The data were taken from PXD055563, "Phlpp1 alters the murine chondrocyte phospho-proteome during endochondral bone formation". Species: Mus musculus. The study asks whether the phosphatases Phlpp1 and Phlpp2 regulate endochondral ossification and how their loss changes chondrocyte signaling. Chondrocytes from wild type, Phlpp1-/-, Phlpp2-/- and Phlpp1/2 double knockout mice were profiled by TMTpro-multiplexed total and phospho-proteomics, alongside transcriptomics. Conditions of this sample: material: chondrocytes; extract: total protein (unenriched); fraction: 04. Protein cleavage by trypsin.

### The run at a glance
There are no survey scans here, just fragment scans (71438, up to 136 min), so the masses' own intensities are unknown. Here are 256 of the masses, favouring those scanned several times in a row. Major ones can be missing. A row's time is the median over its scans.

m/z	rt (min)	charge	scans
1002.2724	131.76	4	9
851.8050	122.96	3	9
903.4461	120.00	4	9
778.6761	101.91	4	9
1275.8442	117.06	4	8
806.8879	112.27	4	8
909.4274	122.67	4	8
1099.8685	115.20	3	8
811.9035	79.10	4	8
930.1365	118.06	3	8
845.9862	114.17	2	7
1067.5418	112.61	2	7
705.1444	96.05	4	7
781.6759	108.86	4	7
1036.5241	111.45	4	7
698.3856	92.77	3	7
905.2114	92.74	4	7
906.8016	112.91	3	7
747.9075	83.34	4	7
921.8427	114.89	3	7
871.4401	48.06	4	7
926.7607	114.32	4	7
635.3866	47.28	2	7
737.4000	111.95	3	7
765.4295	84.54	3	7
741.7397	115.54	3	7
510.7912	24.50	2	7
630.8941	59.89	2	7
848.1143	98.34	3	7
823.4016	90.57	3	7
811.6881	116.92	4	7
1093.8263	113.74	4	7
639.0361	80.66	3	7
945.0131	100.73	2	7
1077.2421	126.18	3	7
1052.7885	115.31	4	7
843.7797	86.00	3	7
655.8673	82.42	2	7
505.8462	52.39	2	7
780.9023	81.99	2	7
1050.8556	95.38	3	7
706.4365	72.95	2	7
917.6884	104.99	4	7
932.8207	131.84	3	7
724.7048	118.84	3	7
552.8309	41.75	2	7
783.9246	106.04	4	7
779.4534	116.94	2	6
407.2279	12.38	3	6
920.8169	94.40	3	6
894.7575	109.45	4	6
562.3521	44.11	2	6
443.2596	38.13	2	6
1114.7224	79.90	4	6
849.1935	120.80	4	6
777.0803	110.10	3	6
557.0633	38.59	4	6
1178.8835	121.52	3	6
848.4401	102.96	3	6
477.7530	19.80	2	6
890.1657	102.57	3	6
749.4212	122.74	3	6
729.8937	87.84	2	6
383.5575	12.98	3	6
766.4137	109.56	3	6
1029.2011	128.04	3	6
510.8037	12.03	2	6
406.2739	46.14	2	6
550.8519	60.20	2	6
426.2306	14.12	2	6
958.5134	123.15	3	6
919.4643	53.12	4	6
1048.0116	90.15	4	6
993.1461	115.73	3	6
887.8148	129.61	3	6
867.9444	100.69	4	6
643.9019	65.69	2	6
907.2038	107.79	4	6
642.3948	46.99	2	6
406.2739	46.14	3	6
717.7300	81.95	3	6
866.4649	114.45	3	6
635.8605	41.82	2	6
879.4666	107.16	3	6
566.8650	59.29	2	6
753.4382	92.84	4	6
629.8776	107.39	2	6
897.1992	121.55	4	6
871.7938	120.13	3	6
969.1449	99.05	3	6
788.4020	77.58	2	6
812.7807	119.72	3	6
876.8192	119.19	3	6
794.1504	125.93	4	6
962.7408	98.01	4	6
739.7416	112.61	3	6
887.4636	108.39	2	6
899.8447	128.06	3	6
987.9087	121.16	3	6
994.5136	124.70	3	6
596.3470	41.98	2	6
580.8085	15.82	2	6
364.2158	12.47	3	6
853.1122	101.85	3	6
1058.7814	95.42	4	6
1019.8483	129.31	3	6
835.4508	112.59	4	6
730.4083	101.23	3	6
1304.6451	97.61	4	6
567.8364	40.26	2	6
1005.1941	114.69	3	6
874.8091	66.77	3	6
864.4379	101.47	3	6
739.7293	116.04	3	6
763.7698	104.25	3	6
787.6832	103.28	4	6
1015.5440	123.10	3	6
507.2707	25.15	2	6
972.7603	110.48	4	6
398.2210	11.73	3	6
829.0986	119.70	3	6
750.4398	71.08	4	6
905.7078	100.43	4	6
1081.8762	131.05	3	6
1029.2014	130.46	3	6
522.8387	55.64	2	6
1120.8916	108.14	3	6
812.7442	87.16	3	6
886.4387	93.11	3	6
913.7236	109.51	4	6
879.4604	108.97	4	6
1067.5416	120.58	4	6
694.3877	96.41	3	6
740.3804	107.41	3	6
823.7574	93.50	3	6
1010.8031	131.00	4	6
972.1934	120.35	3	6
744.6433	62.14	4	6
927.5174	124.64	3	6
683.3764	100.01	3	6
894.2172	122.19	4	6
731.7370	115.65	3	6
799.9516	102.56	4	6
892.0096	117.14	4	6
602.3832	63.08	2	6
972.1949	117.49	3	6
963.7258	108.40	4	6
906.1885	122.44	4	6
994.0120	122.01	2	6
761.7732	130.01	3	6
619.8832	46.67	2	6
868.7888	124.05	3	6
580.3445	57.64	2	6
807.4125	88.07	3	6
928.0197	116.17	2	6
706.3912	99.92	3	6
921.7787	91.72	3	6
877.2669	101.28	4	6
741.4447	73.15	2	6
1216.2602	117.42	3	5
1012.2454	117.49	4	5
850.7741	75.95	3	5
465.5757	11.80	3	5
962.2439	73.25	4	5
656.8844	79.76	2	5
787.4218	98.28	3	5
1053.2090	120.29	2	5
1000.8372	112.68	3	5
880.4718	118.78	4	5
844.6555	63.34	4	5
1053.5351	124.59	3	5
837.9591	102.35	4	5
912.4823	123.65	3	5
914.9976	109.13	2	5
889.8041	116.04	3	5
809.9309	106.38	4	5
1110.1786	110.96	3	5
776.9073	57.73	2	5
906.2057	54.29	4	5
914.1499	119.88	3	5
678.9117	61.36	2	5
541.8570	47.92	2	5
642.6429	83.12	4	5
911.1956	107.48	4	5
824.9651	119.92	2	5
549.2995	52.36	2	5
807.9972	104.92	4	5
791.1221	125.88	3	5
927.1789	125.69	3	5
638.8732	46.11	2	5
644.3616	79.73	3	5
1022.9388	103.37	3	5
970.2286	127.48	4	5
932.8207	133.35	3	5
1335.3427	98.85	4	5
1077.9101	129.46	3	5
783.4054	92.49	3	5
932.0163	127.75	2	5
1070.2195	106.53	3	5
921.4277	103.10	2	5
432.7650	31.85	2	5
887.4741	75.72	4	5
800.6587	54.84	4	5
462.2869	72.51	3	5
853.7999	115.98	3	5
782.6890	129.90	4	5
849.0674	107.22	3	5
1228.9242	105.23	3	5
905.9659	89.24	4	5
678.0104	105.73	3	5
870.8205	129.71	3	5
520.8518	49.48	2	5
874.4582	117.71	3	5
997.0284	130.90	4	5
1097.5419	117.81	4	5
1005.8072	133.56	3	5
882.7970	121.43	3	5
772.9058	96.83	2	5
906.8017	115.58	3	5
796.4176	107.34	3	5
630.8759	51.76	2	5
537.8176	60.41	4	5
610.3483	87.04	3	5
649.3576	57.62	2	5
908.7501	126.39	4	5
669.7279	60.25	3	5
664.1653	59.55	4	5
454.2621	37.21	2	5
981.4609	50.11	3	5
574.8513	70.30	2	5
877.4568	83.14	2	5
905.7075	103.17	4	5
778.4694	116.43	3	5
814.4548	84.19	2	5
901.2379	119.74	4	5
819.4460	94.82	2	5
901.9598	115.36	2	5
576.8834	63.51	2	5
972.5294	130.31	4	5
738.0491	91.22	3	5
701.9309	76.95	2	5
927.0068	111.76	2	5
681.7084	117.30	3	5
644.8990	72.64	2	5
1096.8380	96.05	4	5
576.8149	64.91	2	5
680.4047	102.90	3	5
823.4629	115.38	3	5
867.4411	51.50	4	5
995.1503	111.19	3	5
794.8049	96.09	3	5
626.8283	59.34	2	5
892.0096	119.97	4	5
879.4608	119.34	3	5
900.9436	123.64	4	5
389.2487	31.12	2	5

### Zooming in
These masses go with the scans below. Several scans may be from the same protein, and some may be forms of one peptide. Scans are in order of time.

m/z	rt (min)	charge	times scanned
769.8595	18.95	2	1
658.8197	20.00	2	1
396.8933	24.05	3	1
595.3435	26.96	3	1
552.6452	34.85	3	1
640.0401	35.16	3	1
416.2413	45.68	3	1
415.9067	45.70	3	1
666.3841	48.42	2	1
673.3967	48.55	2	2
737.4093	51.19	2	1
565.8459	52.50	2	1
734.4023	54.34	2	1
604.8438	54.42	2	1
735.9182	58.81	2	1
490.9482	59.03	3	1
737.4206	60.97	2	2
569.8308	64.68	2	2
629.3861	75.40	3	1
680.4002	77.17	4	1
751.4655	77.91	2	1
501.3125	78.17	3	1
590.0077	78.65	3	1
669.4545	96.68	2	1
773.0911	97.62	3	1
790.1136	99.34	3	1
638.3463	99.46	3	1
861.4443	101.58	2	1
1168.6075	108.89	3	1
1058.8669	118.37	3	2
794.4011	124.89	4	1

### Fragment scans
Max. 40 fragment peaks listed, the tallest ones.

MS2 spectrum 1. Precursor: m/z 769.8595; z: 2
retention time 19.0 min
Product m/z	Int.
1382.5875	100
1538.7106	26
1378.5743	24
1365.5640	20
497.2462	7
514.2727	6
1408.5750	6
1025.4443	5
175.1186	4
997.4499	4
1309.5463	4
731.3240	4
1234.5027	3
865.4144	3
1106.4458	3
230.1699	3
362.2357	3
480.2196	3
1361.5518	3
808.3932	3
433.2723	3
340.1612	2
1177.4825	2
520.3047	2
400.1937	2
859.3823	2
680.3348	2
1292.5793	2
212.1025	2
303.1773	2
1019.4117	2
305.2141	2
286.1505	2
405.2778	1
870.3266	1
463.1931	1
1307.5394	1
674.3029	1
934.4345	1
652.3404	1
Proposed peptide: (+304.21)-GASC(+57.02)QGC(+57.02)PNQR, 99%
Protein: Cytosolic Fe-S cluster assembly factor NUBP1 (Nubp1, Q9R060)
Marked peaks: 175.1186 [y1], 303.1773 [y2], 514.2727 [y4], 674.3029 [y5], 731.3240 [y6], 859.3823 [y7], 1019.4117 [y8], 1106.4458 [y9], 1177.4825 [y10], 362.2357 [b1], 433.2723 [b2], 520.3047 [b3], 680.3348 [b4], 808.3932 [b5], 865.4144 [b6], 1025.4443 [b7], 286.1505 [y2-NH3], 400.1937 [y3-NH3], 497.2462 [y4-NH3], 405.2778 [a2], 652.3404 [a4], 997.4499 [a7], 1538.7106 [p], 340.1612 [int. PNQ], 305.2141 [tag ion]

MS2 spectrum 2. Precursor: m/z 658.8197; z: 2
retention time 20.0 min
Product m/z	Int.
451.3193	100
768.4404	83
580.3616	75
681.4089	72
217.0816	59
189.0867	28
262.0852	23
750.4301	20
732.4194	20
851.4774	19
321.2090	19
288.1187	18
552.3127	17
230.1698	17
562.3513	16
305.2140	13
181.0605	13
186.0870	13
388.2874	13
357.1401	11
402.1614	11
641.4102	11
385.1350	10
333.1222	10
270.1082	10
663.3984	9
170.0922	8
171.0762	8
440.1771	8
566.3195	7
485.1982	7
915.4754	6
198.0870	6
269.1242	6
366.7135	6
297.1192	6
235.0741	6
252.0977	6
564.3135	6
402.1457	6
Proposed peptide: SEANM(+15.99)STEK(+304.21), 99%
Protein: SAFB-like transcription modulator (Sltm, Q8CH25)
Marked peaks: 451.3193 [y1], 580.3616 [y2], 681.4089 [y3], 768.4404 [y4], 915.4754 [y5], 217.0816 [b2], 288.1187 [b3], 402.1614 [b4], 562.3513 [y2-H2O], 663.3984 [y3-H2O], 750.4301 [y4-H2O], 851.4774 [y5-CH4SO], 270.1082 [b3-H2O], 385.1350 [b4-NH3], 485.1982 [b5-CH4SO], 189.0867 [a2], 186.0870 [int. AN], 235.0741 [int. M(+15.99)S], 262.0852 [int. NM(+15.99)], 333.1222 [int. ANM(+15.99)], 305.2140 [tag ion]

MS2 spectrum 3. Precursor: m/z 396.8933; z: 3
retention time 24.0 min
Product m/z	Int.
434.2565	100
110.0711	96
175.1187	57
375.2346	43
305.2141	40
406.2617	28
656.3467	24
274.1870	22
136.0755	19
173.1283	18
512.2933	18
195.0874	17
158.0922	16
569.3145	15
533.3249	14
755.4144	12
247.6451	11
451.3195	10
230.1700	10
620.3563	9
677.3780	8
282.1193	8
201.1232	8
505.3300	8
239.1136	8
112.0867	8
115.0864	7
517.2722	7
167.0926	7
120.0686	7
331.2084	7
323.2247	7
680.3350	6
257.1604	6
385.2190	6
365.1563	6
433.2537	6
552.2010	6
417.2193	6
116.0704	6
Proposed peptide: (+304.21)-EVSGHTVR, 99%
Protein: SAFB-like transcription modulator (Sltm, Q8CH25)
Marked peaks: 175.1187 [y1], 274.1870 [y2], 375.2346 [y3], 512.2933 [y4], 569.3145 [y5], 656.3467 [y6], 755.4144 [y7], 434.2565 [b1], 533.3249 [b2], 620.3563 [b3], 677.3780 [b4], 158.0922 [y1-NH3], 257.1604 [y2-NH3], 247.6451 [y4-H2O++], 406.2617 [a1], 505.3300 [a2], 167.0926 [int. GH-CO], 173.1283 [int. TV-CO], 195.0874 [int. GH], 201.1232 [int. TV], 239.1136 [int. HT], 282.1193 [int. SGH], 110.0711 [H immonium], 112.0867 [R-NH3 immonium], 305.2141 [tag ion]

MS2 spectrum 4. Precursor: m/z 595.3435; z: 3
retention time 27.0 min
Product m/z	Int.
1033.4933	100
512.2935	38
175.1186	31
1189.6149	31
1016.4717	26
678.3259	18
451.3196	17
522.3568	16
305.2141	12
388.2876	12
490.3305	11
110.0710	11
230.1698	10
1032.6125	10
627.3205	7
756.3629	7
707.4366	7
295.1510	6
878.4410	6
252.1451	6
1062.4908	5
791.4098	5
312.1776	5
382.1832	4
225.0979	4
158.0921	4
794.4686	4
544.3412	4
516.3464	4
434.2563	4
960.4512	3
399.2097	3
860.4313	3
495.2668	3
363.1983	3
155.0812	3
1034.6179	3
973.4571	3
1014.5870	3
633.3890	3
Proposed peptide: K(+304.21)GPSSTGASGQAK(+304.21), 50%; (+304.21)-KGPSSTGASGQAK(+304.21), 40%
Same sequence; the site is what is uncertain.
Protein: SAFB-like transcription modulator (Sltm, Q8CH25)
Marked peaks for the first candidate: 451.3196 [y1], 522.3568 [y2], 707.4366 [y4], 794.4686 [y5], 512.2935 [y8++], 490.3305 [b2], 633.3890 [y3-NH3], 305.2141 [tag ion]

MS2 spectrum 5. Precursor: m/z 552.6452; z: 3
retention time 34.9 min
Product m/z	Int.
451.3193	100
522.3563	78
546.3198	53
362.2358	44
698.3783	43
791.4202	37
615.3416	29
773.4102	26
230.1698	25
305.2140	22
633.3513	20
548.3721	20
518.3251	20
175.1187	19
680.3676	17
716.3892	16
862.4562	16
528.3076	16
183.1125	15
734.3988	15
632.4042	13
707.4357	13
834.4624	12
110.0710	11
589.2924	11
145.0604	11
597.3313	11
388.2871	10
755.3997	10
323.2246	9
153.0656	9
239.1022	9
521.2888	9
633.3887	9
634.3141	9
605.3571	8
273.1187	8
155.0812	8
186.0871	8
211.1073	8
Proposed peptide: (+304.21)-GPSSTGASGQAK(+304.21), 99%
Protein: SAFB-like transcription modulator (Sltm, Q8CH25)
Marked peaks: 451.3193 [y1], 522.3563 [y2], 707.4357 [y4], 362.2358 [b1], 546.3198 [b3], 633.3513 [b4], 734.3988 [b5], 791.4202 [b6], 862.4562 [b7], 632.4042 [y3-H2O], 633.3887 [y3-NH3], 528.3076 [b3-H2O], 615.3416 [b4-H2O], 716.3892 [b5-H2O], 773.4102 [b6-H2O], 518.3251 [a3], 605.3571 [a4], 834.4624 [a7], 145.0604 [int. SG], 186.0871 [int. GQ], 273.1187 [int. SGQ], 305.2140 [tag ion]

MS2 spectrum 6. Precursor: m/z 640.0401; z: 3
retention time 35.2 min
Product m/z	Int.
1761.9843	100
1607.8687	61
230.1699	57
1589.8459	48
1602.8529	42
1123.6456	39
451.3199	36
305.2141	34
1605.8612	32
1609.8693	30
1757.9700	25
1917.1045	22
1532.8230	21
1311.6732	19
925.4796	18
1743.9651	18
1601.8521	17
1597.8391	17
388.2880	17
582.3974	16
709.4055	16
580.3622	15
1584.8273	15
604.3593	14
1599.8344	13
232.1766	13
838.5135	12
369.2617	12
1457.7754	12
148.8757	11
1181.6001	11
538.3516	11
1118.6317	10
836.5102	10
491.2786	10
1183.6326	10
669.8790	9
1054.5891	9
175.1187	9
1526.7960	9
Proposed peptide: (+304.21)-K(+304.21)QQSEEEK(+304.21), 90%
Protein: Ubiquitin carboxyl-terminal hydrolase 19 (Usp19, Q3UJD6)
Marked peaks: 451.3199 [y1], 580.3622 [y2], 709.4055 [y3], 925.4796 [y5], 1181.6001 [y7], 369.2617 [b1++], 669.8790 [b6++], 305.2141 [tag ion]

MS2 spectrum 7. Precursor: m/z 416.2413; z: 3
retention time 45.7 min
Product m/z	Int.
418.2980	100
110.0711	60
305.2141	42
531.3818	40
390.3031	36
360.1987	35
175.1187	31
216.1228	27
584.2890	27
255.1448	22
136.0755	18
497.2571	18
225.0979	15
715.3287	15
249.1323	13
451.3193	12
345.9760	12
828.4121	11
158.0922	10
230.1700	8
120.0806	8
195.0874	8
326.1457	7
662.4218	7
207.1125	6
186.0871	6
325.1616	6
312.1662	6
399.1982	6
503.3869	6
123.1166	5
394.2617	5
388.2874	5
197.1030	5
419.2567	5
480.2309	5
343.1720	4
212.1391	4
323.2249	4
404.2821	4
Proposed peptide: (+304.21)-LLMSHGQR isolated at M+1, 99%
Protein: Periodic tryptophan protein 2 homolog (Pwp2, Q8BU03)
Marked peaks: 175.1187 [y1], 360.1987 [y3], 497.2571 [y4], 249.1323 [y4++], 584.2890 [y5], 715.3287 [y6], 828.4121 [y7], 418.2980 [b1], 531.3818 [b2], 662.4218 [b3], 158.0922 [y1-NH3], 343.1720 [y3-NH3], 480.2309 [y4-NH3], 390.3031 [a1], 503.3869 [a2], 186.0871 [int. GQ], 195.0874 [int. HG], 197.1030 [int. SH-CO], 225.0979 [int. SH], 110.0711 [H immonium], 305.2141 [tag ion]

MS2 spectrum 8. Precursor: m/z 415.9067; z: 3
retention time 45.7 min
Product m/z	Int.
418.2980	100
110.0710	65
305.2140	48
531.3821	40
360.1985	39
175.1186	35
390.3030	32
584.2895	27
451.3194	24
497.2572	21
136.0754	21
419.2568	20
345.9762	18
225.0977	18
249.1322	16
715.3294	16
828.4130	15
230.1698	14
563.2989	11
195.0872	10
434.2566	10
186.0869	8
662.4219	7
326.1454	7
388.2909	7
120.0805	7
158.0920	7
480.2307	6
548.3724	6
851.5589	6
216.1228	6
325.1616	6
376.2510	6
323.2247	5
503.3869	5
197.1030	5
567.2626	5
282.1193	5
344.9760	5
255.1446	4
Proposed peptide: (+304.21)-LLMSHGQR, 99%
Protein: Periodic tryptophan protein 2 homolog (Pwp2, Q8BU03)
Marked peaks: 175.1186 [y1], 360.1985 [y3], 497.2572 [y4], 249.1322 [y4++], 584.2895 [y5], 715.3294 [y6], 828.4130 [y7], 418.2980 [b1], 531.3821 [b2], 662.4219 [b3], 158.0920 [y1-NH3], 480.2307 [y4-NH3], 567.2626 [y5-NH3], 390.3030 [a1], 503.3869 [a2], 186.0869 [int. GQ], 195.0872 [int. HG], 197.1030 [int. SH-CO], 225.0977 [int. SH], 282.1193 [int. SHG], 110.0710 [H immonium], 305.2140 [tag ion]

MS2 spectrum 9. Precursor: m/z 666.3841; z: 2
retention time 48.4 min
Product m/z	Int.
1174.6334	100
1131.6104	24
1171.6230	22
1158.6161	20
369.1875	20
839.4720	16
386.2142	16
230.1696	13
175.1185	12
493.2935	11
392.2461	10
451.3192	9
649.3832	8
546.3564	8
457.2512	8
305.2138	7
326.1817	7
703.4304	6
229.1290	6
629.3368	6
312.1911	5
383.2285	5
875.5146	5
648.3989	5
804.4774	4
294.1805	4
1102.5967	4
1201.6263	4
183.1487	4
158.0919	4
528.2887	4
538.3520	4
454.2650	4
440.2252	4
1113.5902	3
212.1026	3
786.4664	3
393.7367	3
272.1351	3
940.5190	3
Proposed peptide: (+304.21)-STPLTAAPGGR, 99%
Protein: Vesicle transport through interaction with t-SNAREs homolog 1B (Vti1b, O88384)
Marked peaks: 175.1185 [y1], 386.2142 [y4], 457.2512 [y5], 229.1290 [y5++], 528.2887 [y6], 629.3368 [y7], 839.4720 [y9], 940.5190 [y10], 392.2461 [b1], 493.2935 [b2], 703.4304 [b4], 804.4774 [b5], 875.5146 [b6], 158.0919 [y1-NH3], 272.1351 [y3-NH3], 369.1875 [y4-NH3], 440.2252 [y5-NH3], 786.4664 [b5-H2O], 212.1026 [int. PGG], 294.1805 [int. TPL-H2O], 312.1911 [int. TPL], 383.2285 [int. PLTA], 454.2650 [int. PLTAA], 305.2138 [tag ion]

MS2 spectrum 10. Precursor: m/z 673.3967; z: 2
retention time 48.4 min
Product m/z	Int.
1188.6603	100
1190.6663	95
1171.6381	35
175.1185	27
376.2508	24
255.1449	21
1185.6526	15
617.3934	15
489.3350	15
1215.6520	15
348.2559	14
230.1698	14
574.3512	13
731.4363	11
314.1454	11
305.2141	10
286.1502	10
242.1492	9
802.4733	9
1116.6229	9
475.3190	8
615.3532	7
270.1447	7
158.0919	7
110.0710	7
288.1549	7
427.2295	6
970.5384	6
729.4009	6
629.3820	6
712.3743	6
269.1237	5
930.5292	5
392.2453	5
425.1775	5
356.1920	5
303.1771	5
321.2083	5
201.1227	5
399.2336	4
Proposed peptide: (+304.21)-ALQNAQLQR, 99%
Protein: Putative gag-pol protein (gag-pol, A0A346I7J8)
Marked peaks: 175.1185 [y1], 303.1771 [y2], 615.3532 [y5], 729.4009 [y6], 970.5384 [y8], 376.2508 [b1], 489.3350 [b2], 617.3934 [b3], 731.4363 [b4], 802.4733 [b5], 930.5292 [b6], 158.0919 [y1-NH3], 286.1502 [y2-NH3], 399.2336 [y3-NH3], 712.3743 [y6-NH3], 348.2559 [a1], 314.1454 [int. QNA], 356.1920 [int. LQN], 427.2295 [int. LQNA], 305.2141 [tag ion]

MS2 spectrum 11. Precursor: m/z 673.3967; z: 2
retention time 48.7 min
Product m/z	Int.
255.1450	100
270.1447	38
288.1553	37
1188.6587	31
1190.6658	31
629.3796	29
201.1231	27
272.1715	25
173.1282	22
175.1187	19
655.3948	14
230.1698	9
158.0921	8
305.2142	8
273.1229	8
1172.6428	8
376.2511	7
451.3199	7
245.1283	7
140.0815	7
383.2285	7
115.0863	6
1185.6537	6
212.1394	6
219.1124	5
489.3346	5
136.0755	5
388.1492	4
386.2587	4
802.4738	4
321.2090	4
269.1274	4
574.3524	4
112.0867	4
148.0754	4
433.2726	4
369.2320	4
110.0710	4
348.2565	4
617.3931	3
The same precursor as scan 10 and at about the same time. Recurring here: scan 10's b1, b2, b3, b5 and y1.
Proposed peptide: (+304.21)-ALQNAQLQR, 90%
Protein: Putative gag-pol protein (gag-pol, A0A346I7J8)
Marked peaks: 175.1187 [y1], 376.2511 [b1], 489.3346 [b2], 617.3931 [b3], 802.4738 [b5], 158.0921 [y1-NH3], 348.2565 [a1], 112.0867 [R-NH3 immonium], 305.2142 [tag ion]

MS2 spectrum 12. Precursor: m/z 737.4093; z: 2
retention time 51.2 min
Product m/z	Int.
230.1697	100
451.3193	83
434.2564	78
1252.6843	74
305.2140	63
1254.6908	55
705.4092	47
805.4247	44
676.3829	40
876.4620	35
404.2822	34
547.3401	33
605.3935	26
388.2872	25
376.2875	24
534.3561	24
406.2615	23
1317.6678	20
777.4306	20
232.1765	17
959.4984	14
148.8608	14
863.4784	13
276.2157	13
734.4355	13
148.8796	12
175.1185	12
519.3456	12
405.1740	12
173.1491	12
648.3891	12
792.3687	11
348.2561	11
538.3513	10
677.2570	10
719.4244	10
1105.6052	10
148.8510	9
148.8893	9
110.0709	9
Proposed peptide: (+304.21)-EIEEAM(+15.99)K(+304.21), 99%
Protein: Serine and arginine-rich splicing factor 11 (Srsf11, E9Q6E5)
Marked peaks: 451.3193 [y1], 434.2564 [b1], 547.3401 [b2], 676.3829 [b3], 805.4247 [b4], 876.4620 [b5], 534.3561 [y2-CH4SO], 605.3935 [y3-CH4SO], 734.4355 [y4-CH4SO], 863.4784 [y5-CH4SO], 959.4984 [b6-CH4SO], 406.2615 [a1], 519.3456 [a2], 648.3891 [a3], 777.4306 [a4], 705.4092 [p-CH4SO++], 305.2140 [tag ion]

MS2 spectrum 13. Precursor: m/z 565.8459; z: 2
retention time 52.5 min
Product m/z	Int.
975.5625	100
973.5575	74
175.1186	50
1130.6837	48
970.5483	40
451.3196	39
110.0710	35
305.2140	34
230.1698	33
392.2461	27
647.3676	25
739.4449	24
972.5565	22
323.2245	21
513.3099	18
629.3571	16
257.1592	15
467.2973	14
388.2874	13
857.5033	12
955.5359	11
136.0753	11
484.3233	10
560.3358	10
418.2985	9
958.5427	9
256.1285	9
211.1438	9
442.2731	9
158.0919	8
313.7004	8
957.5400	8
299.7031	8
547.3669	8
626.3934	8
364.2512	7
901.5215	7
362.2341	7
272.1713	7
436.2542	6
Proposed peptide: (+304.21)-SPASPLVR, 80%; anything else, 20%
Protein: Zinc finger HIT domain-containing protein 2 (Znhit2, Q9QY66), if the peptide is right
Marked peaks: 175.1186 [y1], 484.3233 [y4], 739.4449 [y7], 392.2461 [b1], 560.3358 [b3], 647.3676 [b4], 857.5033 [b6], 158.0919 [y1-NH3], 257.1592 [y2-NH3], 467.2973 [y4-NH3], 629.3571 [b4-H2O], 364.2512 [a1], 1130.6837 [p], 256.1285 [int. PAS], 305.2140 [tag ion]

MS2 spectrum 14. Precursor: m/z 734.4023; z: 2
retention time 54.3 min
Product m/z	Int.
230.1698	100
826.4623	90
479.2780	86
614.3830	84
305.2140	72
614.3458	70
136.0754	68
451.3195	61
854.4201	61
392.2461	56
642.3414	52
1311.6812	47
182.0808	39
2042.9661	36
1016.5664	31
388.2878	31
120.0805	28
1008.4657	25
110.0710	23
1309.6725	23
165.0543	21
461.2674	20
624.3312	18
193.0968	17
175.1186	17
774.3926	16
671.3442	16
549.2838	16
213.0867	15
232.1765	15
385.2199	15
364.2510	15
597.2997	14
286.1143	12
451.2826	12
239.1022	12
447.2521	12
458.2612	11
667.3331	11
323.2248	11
Proposed peptide: (+304.21)-SSYPDYK(+304.21), 99%
Protein: Cytoplasmic 60S subunit biogenesis factor ZNF622 (Znf622, Q91VY9)
Marked peaks: 451.3195 [y1], 614.3830 [y2], 826.4623 [y4], 392.2461 [b1], 479.2780 [b2], 642.3414 [b3], 854.4201 [b5], 461.2674 [b2-H2O], 624.3312 [b3-H2O], 364.2510 [a1], 451.2826 [a2], 614.3458 [a3], 213.0867 [int. PD], 136.0754 [Y immonium], 305.2140 [tag ion]

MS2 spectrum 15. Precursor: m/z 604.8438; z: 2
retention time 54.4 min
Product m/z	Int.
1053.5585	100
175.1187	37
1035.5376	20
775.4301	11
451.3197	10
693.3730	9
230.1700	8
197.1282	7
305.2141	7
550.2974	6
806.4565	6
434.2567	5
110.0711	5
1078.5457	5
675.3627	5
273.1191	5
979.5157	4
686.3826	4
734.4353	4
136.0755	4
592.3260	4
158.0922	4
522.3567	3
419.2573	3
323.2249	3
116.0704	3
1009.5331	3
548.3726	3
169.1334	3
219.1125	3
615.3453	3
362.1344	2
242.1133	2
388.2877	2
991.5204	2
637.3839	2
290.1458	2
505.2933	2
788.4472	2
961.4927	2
Proposed peptide: (+304.21)-EASTLIDR, 99%
Protein: Band 4.1-like protein 2 (Epb41l2, O70318)
Marked peaks: 175.1187 [y1], 290.1458 [y2], 775.4301 [y7], 434.2567 [b1], 505.2933 [b2], 592.3260 [b3], 693.3730 [b4], 806.4565 [b5], 158.0922 [y1-NH3], 273.1191 [y2-NH3], 686.3826 [y6-H2O], 675.3627 [b4-H2O], 788.4472 [b5-H2O], 305.2141 [tag ion]

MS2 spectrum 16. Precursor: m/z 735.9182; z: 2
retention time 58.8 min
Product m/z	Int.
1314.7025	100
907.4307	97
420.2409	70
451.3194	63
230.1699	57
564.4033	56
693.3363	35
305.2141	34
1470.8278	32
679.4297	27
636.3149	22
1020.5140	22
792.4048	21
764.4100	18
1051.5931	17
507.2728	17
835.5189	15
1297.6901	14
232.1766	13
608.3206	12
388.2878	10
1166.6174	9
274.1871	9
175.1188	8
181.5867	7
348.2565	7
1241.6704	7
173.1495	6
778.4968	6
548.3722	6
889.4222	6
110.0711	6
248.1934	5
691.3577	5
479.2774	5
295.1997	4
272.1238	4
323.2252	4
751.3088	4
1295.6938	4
Proposed peptide: (+304.21)-DSEGVDIK(+304.21), 99%
Protein: Band 4.1-like protein 2 (Epb41l2, O70318)
Marked peaks: 451.3194 [y1], 564.4033 [y2], 679.4297 [y3], 778.4968 [y4], 835.5189 [y5], 1051.5931 [y7], 420.2409 [b1], 507.2728 [b2], 636.3149 [b3], 693.3363 [b4], 792.4048 [b5], 907.4307 [b6], 1020.5140 [b7], 889.4222 [b6-H2O], 479.2774 [a2], 608.3206 [a3], 764.4100 [a5], 1470.8278 [p], 272.1238 [int. GVD], 305.2141 [tag ion]

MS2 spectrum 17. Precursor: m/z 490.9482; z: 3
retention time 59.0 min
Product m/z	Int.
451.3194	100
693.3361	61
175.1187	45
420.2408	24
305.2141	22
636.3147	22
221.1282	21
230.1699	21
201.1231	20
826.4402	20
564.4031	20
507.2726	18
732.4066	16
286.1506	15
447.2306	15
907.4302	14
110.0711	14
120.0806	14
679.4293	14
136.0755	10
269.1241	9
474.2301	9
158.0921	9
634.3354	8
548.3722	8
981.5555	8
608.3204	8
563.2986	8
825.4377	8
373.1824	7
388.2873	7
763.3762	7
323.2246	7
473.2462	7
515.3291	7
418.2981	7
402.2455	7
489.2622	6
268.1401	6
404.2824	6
Same neutral mass as scan 16, at another charge and at about the same time. Recurring here: scan 16's b1, b2, b3, b4, b6, y1, y2 and y3.
Proposed peptide: (+304.21)-DSEGVDIK(+304.21), 99%
Protein: Band 4.1-like protein 2 (Epb41l2, O70318)
Marked peaks: 451.3194 [y1], 564.4031 [y2], 679.4293 [y3], 420.2408 [b1], 507.2726 [b2], 636.3147 [b3], 693.3361 [b4], 907.4302 [b6], 489.2622 [b2-H2O], 608.3204 [a3], 305.2141 [tag ion]

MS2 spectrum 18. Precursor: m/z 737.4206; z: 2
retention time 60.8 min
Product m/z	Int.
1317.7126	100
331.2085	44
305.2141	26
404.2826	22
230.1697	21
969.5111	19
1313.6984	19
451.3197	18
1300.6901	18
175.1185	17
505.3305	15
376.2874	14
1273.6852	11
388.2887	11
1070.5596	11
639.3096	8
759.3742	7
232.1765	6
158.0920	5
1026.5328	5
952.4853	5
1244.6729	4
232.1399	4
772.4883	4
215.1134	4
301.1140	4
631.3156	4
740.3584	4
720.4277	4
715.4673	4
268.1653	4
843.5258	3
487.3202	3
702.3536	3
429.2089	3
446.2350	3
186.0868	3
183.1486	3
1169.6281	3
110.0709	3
Proposed peptide: (+304.21)-VTPLGAGQDVGR, 99%
Protein: Integrator complex subunit 11 (Ints11, Q9CWS4)
Marked peaks: 175.1185 [y1], 232.1399 [y2], 331.2085 [y3], 446.2350 [y4], 631.3156 [y6], 702.3536 [y7], 759.3742 [y8], 969.5111 [y10], 1070.5596 [y11], 404.2826 [b1], 505.3305 [b2], 715.4673 [b4], 772.4883 [b5], 843.5258 [b6], 158.0920 [y1-NH3], 215.1134 [y2-NH3], 429.2089 [y4-NH3], 952.4853 [y10-NH3], 487.3202 [b2-H2O], 376.2874 [a1], 186.0868 [int. GQ], 268.1653 [int. PLG], 301.1140 [int. GQD], 305.2141 [tag ion]

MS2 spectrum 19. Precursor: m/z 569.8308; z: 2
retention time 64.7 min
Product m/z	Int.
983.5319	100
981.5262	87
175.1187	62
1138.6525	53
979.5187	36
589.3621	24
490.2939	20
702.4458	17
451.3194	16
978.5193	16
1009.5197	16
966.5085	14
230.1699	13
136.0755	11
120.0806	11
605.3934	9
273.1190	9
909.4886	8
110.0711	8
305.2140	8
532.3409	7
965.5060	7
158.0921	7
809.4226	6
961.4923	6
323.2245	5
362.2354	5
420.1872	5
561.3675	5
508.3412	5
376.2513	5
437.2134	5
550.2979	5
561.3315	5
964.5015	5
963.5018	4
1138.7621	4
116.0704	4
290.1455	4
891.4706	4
Proposed peptide: (+304.21)-GQVLFDR, 99%
Protein: Band 4.1-like protein 2 (Epb41l2, O70318)
Marked peaks: 175.1187 [y1], 290.1455 [y2], 437.2134 [y3], 550.2979 [y4], 362.2354 [b1], 490.2939 [b2], 589.3621 [b3], 702.4458 [b4], 158.0921 [y1-NH3], 273.1190 [y2-NH3], 420.1872 [y3-NH3], 561.3675 [a3], 1138.6525 [p], 120.0806 [F immonium], 305.2140 [tag ion]

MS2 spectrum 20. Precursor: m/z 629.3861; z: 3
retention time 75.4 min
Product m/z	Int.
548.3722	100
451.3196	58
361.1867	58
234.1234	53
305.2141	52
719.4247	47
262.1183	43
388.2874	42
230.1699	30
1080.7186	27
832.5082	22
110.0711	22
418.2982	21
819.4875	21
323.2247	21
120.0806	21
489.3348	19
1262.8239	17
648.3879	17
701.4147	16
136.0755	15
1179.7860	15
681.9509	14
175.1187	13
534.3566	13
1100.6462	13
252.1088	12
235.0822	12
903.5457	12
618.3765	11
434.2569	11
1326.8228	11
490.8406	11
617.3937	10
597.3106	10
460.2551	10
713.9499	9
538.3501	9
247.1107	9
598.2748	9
Proposed peptide: NFVVVM(+15.99)VTK(+304.21)PK(+304.21), 99%
Protein: UV excision repair protein RAD23 homolog B (Rad23b, P54728)
Marked peaks: 451.3196 [y1], 548.3722 [y2], 490.8406 [y3++], 713.9499 [y7++], 262.1183 [b2], 361.1867 [b3], 460.2551 [b4], 681.9509 [y7-CH4SO++], 234.1234 [a2], 120.0806 [F immonium], 305.2141 [tag ion]

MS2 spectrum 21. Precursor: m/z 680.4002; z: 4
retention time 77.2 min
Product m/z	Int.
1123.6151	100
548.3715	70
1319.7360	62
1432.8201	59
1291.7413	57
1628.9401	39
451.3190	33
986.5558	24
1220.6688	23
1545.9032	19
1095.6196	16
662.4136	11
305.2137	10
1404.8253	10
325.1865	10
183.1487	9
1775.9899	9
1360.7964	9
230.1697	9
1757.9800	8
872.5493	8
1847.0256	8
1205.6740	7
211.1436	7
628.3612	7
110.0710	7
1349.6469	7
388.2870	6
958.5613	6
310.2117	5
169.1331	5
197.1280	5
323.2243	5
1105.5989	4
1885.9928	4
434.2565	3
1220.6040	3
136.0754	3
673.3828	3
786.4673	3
Proposed peptide: (+304.21)-RVAPEEHPVLLTEAPLNPK(+304.21), 99%
Protein: Actin, cytoplasmic 2 (Actg1, P63260) (or a close relative)
Marked peaks: 451.3190 [y1], 548.3715 [y2], 662.4136 [y3], 872.5493 [y5], 986.5558 [b6], 1123.6151 [b7], 1220.6688 [b8], 1319.7360 [b9], 1432.8201 [b10], 1545.9032 [b11], 1775.9899 [b13], 1847.0256 [b14], 1105.5989 [b7-H2O], 1628.9401 [b12-H2O], 1757.9800 [b13-H2O], 958.5613 [a6], 1095.6196 [a7], 1291.7413 [a9], 1404.8253 [a10], 169.1331 [int. PV-CO], 183.1487 [int. PL-CO], 197.1280 [int. PV], 211.1436 [int. PL], 310.2117 [int. PVL], 325.1865 [int. PLN], 110.0710 [H immonium], 305.2137 [tag ion]

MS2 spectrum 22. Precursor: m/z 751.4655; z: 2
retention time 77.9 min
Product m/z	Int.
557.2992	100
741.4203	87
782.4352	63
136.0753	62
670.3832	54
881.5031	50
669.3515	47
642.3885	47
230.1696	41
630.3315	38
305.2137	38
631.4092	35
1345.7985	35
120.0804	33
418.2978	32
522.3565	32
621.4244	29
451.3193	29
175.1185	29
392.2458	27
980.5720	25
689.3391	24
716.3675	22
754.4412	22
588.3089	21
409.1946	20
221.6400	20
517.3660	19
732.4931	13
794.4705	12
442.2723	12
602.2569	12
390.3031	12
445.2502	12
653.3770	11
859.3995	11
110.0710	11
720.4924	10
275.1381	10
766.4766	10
Proposed peptide: (+304.21)-SYNLVVAK(+304.21), 99%
Protein: Band 4.1-like protein 2 (Epb41l2, O70318)
Marked peaks: 451.3193 [y1], 522.3565 [y2], 621.4244 [y3], 720.4924 [y4], 392.2458 [b1], 669.3515 [b3], 782.4352 [b4], 881.5031 [b5], 980.5720 [b6], 754.4412 [a4], 136.0753 [Y immonium], 305.2137 [tag ion]
Apparently also in the isolation window: (+304.21)-HDIAFVEFENDGQAGAAR (3+, m/z 751.04): 175.1185 [y1], 445.2502 [y5], 557.2992 [b2], 630.3315 [y7], 670.3832 [b3], 741.4203 [b4], 859.3995 [y9]

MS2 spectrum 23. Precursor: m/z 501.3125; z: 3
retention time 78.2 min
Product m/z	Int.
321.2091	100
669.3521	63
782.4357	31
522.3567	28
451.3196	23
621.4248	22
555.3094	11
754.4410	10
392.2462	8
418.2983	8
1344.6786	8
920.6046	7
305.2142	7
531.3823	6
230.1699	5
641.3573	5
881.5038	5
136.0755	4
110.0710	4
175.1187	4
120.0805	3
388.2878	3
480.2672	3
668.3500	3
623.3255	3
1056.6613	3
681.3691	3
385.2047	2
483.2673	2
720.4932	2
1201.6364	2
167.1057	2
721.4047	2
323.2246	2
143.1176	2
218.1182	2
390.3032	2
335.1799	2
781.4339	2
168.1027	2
The same neutral mass as scan 22, in a different charge state and at about the same time. Shared peaks include that scan's b1, b3, b4, b5, y1, y2, y3 and y4.
Proposed peptide: (+304.21)-SYNLVVAK(+304.21), 99%
Protein: Band 4.1-like protein 2 (Epb41l2, O70318)
Marked peaks: 451.3196 [y1], 522.3567 [y2], 621.4248 [y3], 720.4932 [y4], 392.2462 [b1], 555.3094 [b2], 669.3521 [b3], 782.4357 [b4], 881.5038 [b5], 641.3573 [a3], 754.4410 [a4], 136.0755 [Y immonium], 305.2142 [tag ion]

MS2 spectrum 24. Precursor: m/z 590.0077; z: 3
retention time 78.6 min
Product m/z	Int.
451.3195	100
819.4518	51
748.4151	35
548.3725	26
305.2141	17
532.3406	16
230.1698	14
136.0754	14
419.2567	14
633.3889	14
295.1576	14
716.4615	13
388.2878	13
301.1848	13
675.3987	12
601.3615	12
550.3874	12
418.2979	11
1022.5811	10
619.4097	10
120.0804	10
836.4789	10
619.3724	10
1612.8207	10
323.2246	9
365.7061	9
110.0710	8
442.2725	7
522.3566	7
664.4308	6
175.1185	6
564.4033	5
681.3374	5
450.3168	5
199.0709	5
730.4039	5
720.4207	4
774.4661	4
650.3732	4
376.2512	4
Proposed peptide: (+304.21)-NLSEALGDNVK(+304.21), 99%
Protein: Transcriptional adapter 1 (Tada1, Q99LM9)
Marked peaks: 451.3195 [y1], 550.3874 [y2], 664.4308 [y3], 836.4789 [y5], 419.2567 [b1], 532.3406 [b2], 619.3724 [b3], 748.4151 [b4], 819.4518 [b5], 601.3615 [b3-H2O], 730.4039 [b4-H2O], 720.4207 [a4], 305.2141 [tag ion]

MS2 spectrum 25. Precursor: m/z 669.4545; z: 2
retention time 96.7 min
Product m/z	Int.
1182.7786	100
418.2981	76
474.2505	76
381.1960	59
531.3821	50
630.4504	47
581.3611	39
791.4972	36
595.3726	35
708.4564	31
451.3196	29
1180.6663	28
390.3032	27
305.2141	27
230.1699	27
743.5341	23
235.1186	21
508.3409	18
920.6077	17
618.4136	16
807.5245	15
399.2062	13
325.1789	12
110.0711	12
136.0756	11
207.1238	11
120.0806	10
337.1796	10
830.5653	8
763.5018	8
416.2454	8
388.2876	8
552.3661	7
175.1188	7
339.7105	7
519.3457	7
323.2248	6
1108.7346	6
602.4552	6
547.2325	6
Proposed peptide: (+304.21)-LLVLSGK(+304.21), 85%; (+304.21)-ILVLSGK(+304.21), 15%
The I/L forms fit the peaks equally well.
Protein: Cytosolic Fe-S cluster assembly factor NUBP1 (Nubp1, Q9R060) (or a close relative)
Marked peaks for the first candidate: 451.3196 [y1], 508.3409 [y2], 595.3726 [y3], 708.4564 [y4], 807.5245 [y5], 920.6077 [y6], 418.2981 [b1], 531.3821 [b2], 630.4504 [b3], 743.5341 [b4], 830.5653 [b5], 390.3032 [a1], 602.4552 [a3], 305.2141 [tag ion]

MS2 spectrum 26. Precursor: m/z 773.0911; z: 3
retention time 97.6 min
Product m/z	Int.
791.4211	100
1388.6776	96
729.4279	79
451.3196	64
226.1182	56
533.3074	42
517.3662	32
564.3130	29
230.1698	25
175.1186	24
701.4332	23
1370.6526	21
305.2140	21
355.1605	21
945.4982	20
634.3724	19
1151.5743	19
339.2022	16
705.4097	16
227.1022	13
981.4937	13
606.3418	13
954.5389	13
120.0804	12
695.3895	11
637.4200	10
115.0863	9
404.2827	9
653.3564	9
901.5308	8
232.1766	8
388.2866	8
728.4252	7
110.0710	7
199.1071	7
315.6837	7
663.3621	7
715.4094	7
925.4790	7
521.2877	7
Proposed peptide: (+304.21)-PMPVPQLVPETEDEK(+304.21), 99%
Protein: Cytosolic acyl coenzyme A thioester hydrolase (Acot7, Q91V12)
Marked peaks: 451.3196 [y1], 695.3895 [y3], 925.4790 [y5], 1151.5743 [y7], 533.3074 [b2], 729.4279 [b4], 954.5389 [b6], 701.4332 [a4], 339.2022 [int. PQL], 305.2140 [tag ion]

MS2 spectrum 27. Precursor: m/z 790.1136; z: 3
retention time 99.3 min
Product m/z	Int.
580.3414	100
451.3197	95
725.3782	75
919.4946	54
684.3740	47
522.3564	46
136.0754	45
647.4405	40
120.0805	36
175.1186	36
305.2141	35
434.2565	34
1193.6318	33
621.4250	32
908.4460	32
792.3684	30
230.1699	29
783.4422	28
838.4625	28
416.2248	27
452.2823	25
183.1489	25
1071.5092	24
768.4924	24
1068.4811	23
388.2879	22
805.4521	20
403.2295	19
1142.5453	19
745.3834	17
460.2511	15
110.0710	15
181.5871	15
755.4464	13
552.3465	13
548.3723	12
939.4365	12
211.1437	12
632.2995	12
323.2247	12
Proposed peptide: (+304.21)-FQPQNPLSGAQQFVAK(+304.21), 99%
Protein: Transcriptional adapter 1 (Tada1, Q99LM9)
Marked peaks: 451.3197 [y1], 522.3564 [y2], 621.4250 [y3], 768.4924 [y4], 452.2823 [b1], 580.3414 [b2], 805.4521 [b4], 919.4946 [b5], 552.3465 [a2], 120.0805 [F immonium], 305.2141 [tag ion]
Apparently also in the isolation window: (+304.21)-EYQLNDSAAYYLNDLDR (3+, m/z 789.72): 175.1186 [y1], 403.2295 [y3], 632.2995 [y5], 725.3782 [b3], 745.3834 [y6], 838.4625 [b4], 908.4460 [y7], 1071.5092 [y8], 1142.5453 [y9]

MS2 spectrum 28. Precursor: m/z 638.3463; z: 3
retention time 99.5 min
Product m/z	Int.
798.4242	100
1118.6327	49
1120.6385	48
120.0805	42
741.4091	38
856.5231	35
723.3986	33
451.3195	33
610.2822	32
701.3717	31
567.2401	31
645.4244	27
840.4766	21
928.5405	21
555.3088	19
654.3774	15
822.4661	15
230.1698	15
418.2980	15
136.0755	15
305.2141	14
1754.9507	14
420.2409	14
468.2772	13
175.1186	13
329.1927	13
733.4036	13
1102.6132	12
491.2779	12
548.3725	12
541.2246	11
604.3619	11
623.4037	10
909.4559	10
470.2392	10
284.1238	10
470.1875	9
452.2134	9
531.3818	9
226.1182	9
Proposed peptide: (+304.21)-YSVSVFQPPFQPGR, 99%
Protein: Ubiquitin carboxyl-terminal hydrolase 19 (Usp19, Q3UJD6)
Marked peaks: 175.1186 [y1], 329.1927 [y3], 701.3717 [y6], 798.4242 [y7], 468.2772 [b1], 555.3088 [b2], 654.3774 [b3], 741.4091 [b4], 840.4766 [b5], 909.4559 [y8-NH3], 723.3986 [b4-H2O], 822.4661 [b5-H2O], 226.1182 [int. QP], 470.2392 [int. FQPP], 120.0805 [F immonium], 136.0755 [Y immonium], 305.2141 [tag ion]

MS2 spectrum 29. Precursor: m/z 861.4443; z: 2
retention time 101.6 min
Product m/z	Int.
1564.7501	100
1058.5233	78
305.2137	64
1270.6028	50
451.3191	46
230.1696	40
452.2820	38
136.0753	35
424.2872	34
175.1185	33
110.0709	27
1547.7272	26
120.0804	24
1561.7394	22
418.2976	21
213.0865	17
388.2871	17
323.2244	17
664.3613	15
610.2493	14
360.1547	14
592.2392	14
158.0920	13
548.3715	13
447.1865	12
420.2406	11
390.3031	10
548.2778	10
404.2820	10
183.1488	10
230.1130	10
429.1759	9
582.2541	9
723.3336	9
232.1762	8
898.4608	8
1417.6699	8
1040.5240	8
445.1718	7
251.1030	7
Proposed peptide: (+304.21)-FPDFSYITQSGR, 90%
Protein: Integrator complex subunit 11 (Ints11, Q9CWS4)
Marked peaks: 175.1185 [y1], 548.2778 [y5], 1058.5233 [y9], 1270.6028 [y11], 452.2820 [b1], 664.3613 [b3], 898.4608 [b5], 158.0920 [y1-NH3], 424.2872 [a1], 360.1547 [int. PDF], 447.1865 [int. PDFS], 610.2493 [int. PDFSY], 723.3336 [int. PDFSYI], 120.0804 [F immonium], 136.0753 [Y immonium], 305.2137 [tag ion]

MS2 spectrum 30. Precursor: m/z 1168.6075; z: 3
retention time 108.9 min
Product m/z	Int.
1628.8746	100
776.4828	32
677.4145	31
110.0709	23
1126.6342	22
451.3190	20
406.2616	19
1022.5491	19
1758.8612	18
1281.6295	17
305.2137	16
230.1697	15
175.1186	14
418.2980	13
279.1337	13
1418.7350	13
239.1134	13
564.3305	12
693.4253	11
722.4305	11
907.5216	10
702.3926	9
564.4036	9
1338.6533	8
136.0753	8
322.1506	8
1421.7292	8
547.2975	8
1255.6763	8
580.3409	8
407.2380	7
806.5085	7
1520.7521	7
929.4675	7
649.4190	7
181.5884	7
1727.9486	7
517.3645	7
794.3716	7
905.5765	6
Proposed peptide: (+304.21)-TTGIVMDSGDGVTHTVPIYEGYALPH(+15.99)AILR, 40%; (+304.21)-TTGIVMDSGDGVTHTVPIYEGYALP(+15.99)HAILR, 30%; anything else, 30%
Same sequence; the site is what is uncertain.
Protein: Actin, cytoplasmic 2 (Actg1, P63260) (or a close relative), if the peptide is right
Marked peaks for the first candidate: 175.1186 [y1], 722.4305 [y6], 1126.6342 [y10], 1255.6763 [y11], 1418.7350 [y12], 1628.8746 [y14], 1727.9486 [y15], 406.2616 [b1], 564.3305 [b3], 677.4145 [b4], 776.4828 [b5], 907.5216 [b6], 1022.5491 [b7], 1281.6295 [b10], 1338.6533 [b11], 1520.7521 [b13-H2O], 1758.8612 [b15-H2O], 929.4675 [b16-H2O++], 649.4190 [a4], 239.1134 [int. TH], 322.1506 [int. PH(+15.99)A], 110.0709 [H immonium], 136.0753 [Y immonium], 305.2137 [tag ion]

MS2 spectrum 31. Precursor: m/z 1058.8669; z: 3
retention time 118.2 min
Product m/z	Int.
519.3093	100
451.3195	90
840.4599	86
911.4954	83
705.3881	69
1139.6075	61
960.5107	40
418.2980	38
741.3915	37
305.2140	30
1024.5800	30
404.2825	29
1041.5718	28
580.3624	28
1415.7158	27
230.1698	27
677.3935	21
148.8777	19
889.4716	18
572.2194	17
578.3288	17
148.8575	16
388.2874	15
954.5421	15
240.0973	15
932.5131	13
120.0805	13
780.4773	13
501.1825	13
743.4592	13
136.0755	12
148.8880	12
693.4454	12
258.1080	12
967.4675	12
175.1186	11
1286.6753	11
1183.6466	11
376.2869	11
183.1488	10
Proposed peptide: (+304.21)-LC(+57.02)YVALDFEQEM(+15.99)ATAASSSSLEK(+304.21), 99%
Protein: Actin, cytoplasmic 2 (Actg1, P63260) (or a close relative)
Marked peaks: 451.3195 [y1], 580.3624 [y2], 693.4454 [y3], 780.4773 [y4], 954.5421 [y6], 1041.5718 [y7], 1183.6466 [y9], 418.2980 [b1], 578.3288 [b2], 741.3915 [b3], 840.4599 [b4], 911.4954 [b5], 1024.5800 [b6], 1139.6075 [b7], 1286.6753 [b8], 1415.7158 [b9], 240.0973 [int. EQ-H2O], 258.1080 [int. EQ], 120.0805 [F immonium], 136.0755 [Y immonium], 305.2140 [tag ion]

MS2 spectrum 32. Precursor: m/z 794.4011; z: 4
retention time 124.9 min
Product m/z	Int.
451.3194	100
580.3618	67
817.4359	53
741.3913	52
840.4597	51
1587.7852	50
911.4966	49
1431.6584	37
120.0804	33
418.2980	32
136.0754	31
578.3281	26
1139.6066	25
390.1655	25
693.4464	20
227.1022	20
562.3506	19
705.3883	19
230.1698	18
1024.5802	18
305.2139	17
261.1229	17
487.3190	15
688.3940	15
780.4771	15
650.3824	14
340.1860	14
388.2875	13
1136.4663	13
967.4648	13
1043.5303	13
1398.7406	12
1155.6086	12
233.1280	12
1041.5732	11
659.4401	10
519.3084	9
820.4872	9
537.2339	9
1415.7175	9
The same neutral mass as scan 31, at another charge, but 7 min later. Shared peaks include that scan's b6, b7, b9, y1, y2, y3, y4 and y7.
Proposed peptide: (+304.21)-LC(+57.02)YVALDFEQEM(+15.99)ATAASSSSLEK(+304.21), 99%
Protein: Actin, cytoplasmic 2 (Actg1, P63260) (or a close relative)
Marked peaks: 451.3194 [y1], 580.3618 [y2], 693.4464 [y3], 780.4771 [y4], 1041.5732 [y7], 418.2980 [b1], 578.3281 [b2], 741.3913 [b3], 840.4597 [b4], 911.4966 [b5], 1024.5802 [b6], 1139.6066 [b7], 1415.7175 [b9], 562.3506 [y2-H2O], 1587.7852 [p++], 120.0804 [F immonium], 136.0754 [Y immonium], 305.2139 [tag ion]

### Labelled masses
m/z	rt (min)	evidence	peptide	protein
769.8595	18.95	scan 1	(+304.21)-GASC(+57.02)QGC(+57.02)PNQR	Nubp1
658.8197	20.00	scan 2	SEANM(+15.99)STEK(+304.21)	Sltm
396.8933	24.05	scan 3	(+304.21)-EVSGHTVR	Sltm
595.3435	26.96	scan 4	K(+304.21)GPSSTGASGQAK(+304.21) (site uncertain)	Sltm
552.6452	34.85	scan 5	(+304.21)-GPSSTGASGQAK(+304.21)	Sltm
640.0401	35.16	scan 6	(+304.21)-K(+304.21)QQSEEEK(+304.21)	Usp19
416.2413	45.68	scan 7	(+304.21)-LLMSHGQR isolated at M+1	Pwp2
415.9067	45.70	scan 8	(+304.21)-LLMSHGQR	Pwp2
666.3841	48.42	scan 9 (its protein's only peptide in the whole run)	(+304.21)-STPLTAAPGGR	Vti1b (rests on one peptide)
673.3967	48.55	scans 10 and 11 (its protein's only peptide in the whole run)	(+304.21)-ALQNAQLQR	gag-pol (rests on one peptide)
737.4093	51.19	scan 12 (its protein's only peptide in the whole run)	(+304.21)-EIEEAM(+15.99)K(+304.21)	Srsf11 (rests on one peptide)
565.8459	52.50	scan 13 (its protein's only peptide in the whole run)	(+304.21)-SPASPLVR (uncertain)	Znhit2, if the peptide is right (rests on one peptide)
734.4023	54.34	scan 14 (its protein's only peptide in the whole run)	(+304.21)-SSYPDYK(+304.21)	Znf622 (rests on one peptide)
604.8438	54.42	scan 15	(+304.21)-EASTLIDR	Epb41l2
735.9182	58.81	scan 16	(+304.21)-DSEGVDIK(+304.21)	Epb41l2
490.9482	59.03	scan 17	(+304.21)-DSEGVDIK(+304.21)	Epb41l2
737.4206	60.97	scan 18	(+304.21)-VTPLGAGQDVGR	Ints11
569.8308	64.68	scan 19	(+304.21)-GQVLFDR	Epb41l2
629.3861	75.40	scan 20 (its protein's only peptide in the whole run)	NFVVVM(+15.99)VTK(+304.21)PK(+304.21)	Rad23b (rests on one peptide)
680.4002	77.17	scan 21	(+304.21)-RVAPEEHPVLLTEAPLNPK(+304.21)	Actg1 (or a close relative)
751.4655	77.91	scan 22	(+304.21)-SYNLVVAK(+304.21)	Epb41l2
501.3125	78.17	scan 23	(+304.21)-SYNLVVAK(+304.21)	Epb41l2
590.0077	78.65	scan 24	(+304.21)-NLSEALGDNVK(+304.21)	Tada1
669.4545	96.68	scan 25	(+304.21)-LLVLSGK(+304.21)	Nubp1 (or a close relative)
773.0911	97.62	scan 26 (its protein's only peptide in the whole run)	(+304.21)-PMPVPQLVPETEDEK(+304.21)	Acot7 (rests on one peptide)
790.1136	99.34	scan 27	(+304.21)-FQPQNPLSGAQQFVAK(+304.21)	Tada1
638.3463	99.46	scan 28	(+304.21)-YSVSVFQPPFQPGR	Usp19
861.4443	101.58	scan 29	(+304.21)-FPDFSYITQSGR	Ints11
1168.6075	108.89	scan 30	(+304.21)-TTGIVMDSGDGVTHTVPIYEGYALPH(+15.99)AILR (only a guess)	Actg1 (or a close relative), if the peptide is right
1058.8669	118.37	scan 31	(+304.21)-LC(+57.02)YVALDFEQEM(+15.99)ATAASSSSLEK(+304.21)	Actg1 (or a close relative)
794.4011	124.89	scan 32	(+304.21)-LC(+57.02)YVALDFEQEM(+15.99)ATAASSSSLEK(+304.21)	Actg1 (or a close relative)

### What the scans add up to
- Scans 1 and 25: 2 peptides of Cytosolic Fe-S cluster assembly factor NUBP1 (Nubp1, Q9R060). These scans cover residues 19-29 and 57-63 of its 320 residues. 1 of the peptides could also come from a close relative.
- Scans 2, 3, 4 and 5: 4 peptides of SAFB-like transcription modulator (Sltm, Q8CH25). These scans cover residues 340-352, 882-890 and 904-911 of its 1031 residues.
- Scans 6 and 28: 2 peptides of Ubiquitin carboxyl-terminal hydrolase 19 (Usp19, Q3UJD6). These scans cover residues 839-846 and 908-921 of its 1360 residues.
- Scans 15, 16, 17, 19, 22 and 23: 4 peptides of Band 4.1-like protein 2 (Epb41l2, O70318). These scans cover residues 86-93, 233-239, 406-413 and 520-527 of its 988 residues.
- Scans 18 and 29: 2 peptides of Integrator complex subunit 11 (Ints11, Q9CWS4). These scans cover residues 6-17 and 45-56 of its 600 residues.
- Scans 21, 31 and 32: 2 peptides of Actin, cytoplasmic 2 (Actg1, P63260). These scans cover residues 95-113 and 216-238 of its 375 residues. Each could also come from a close relative. Scan 30 may belong here too.
- Scans 24 and 27: 2 peptides of Transcriptional adapter 1 (Tada1, Q99LM9). These scans cover residues 14-24 and 113-128 of its 335 residues.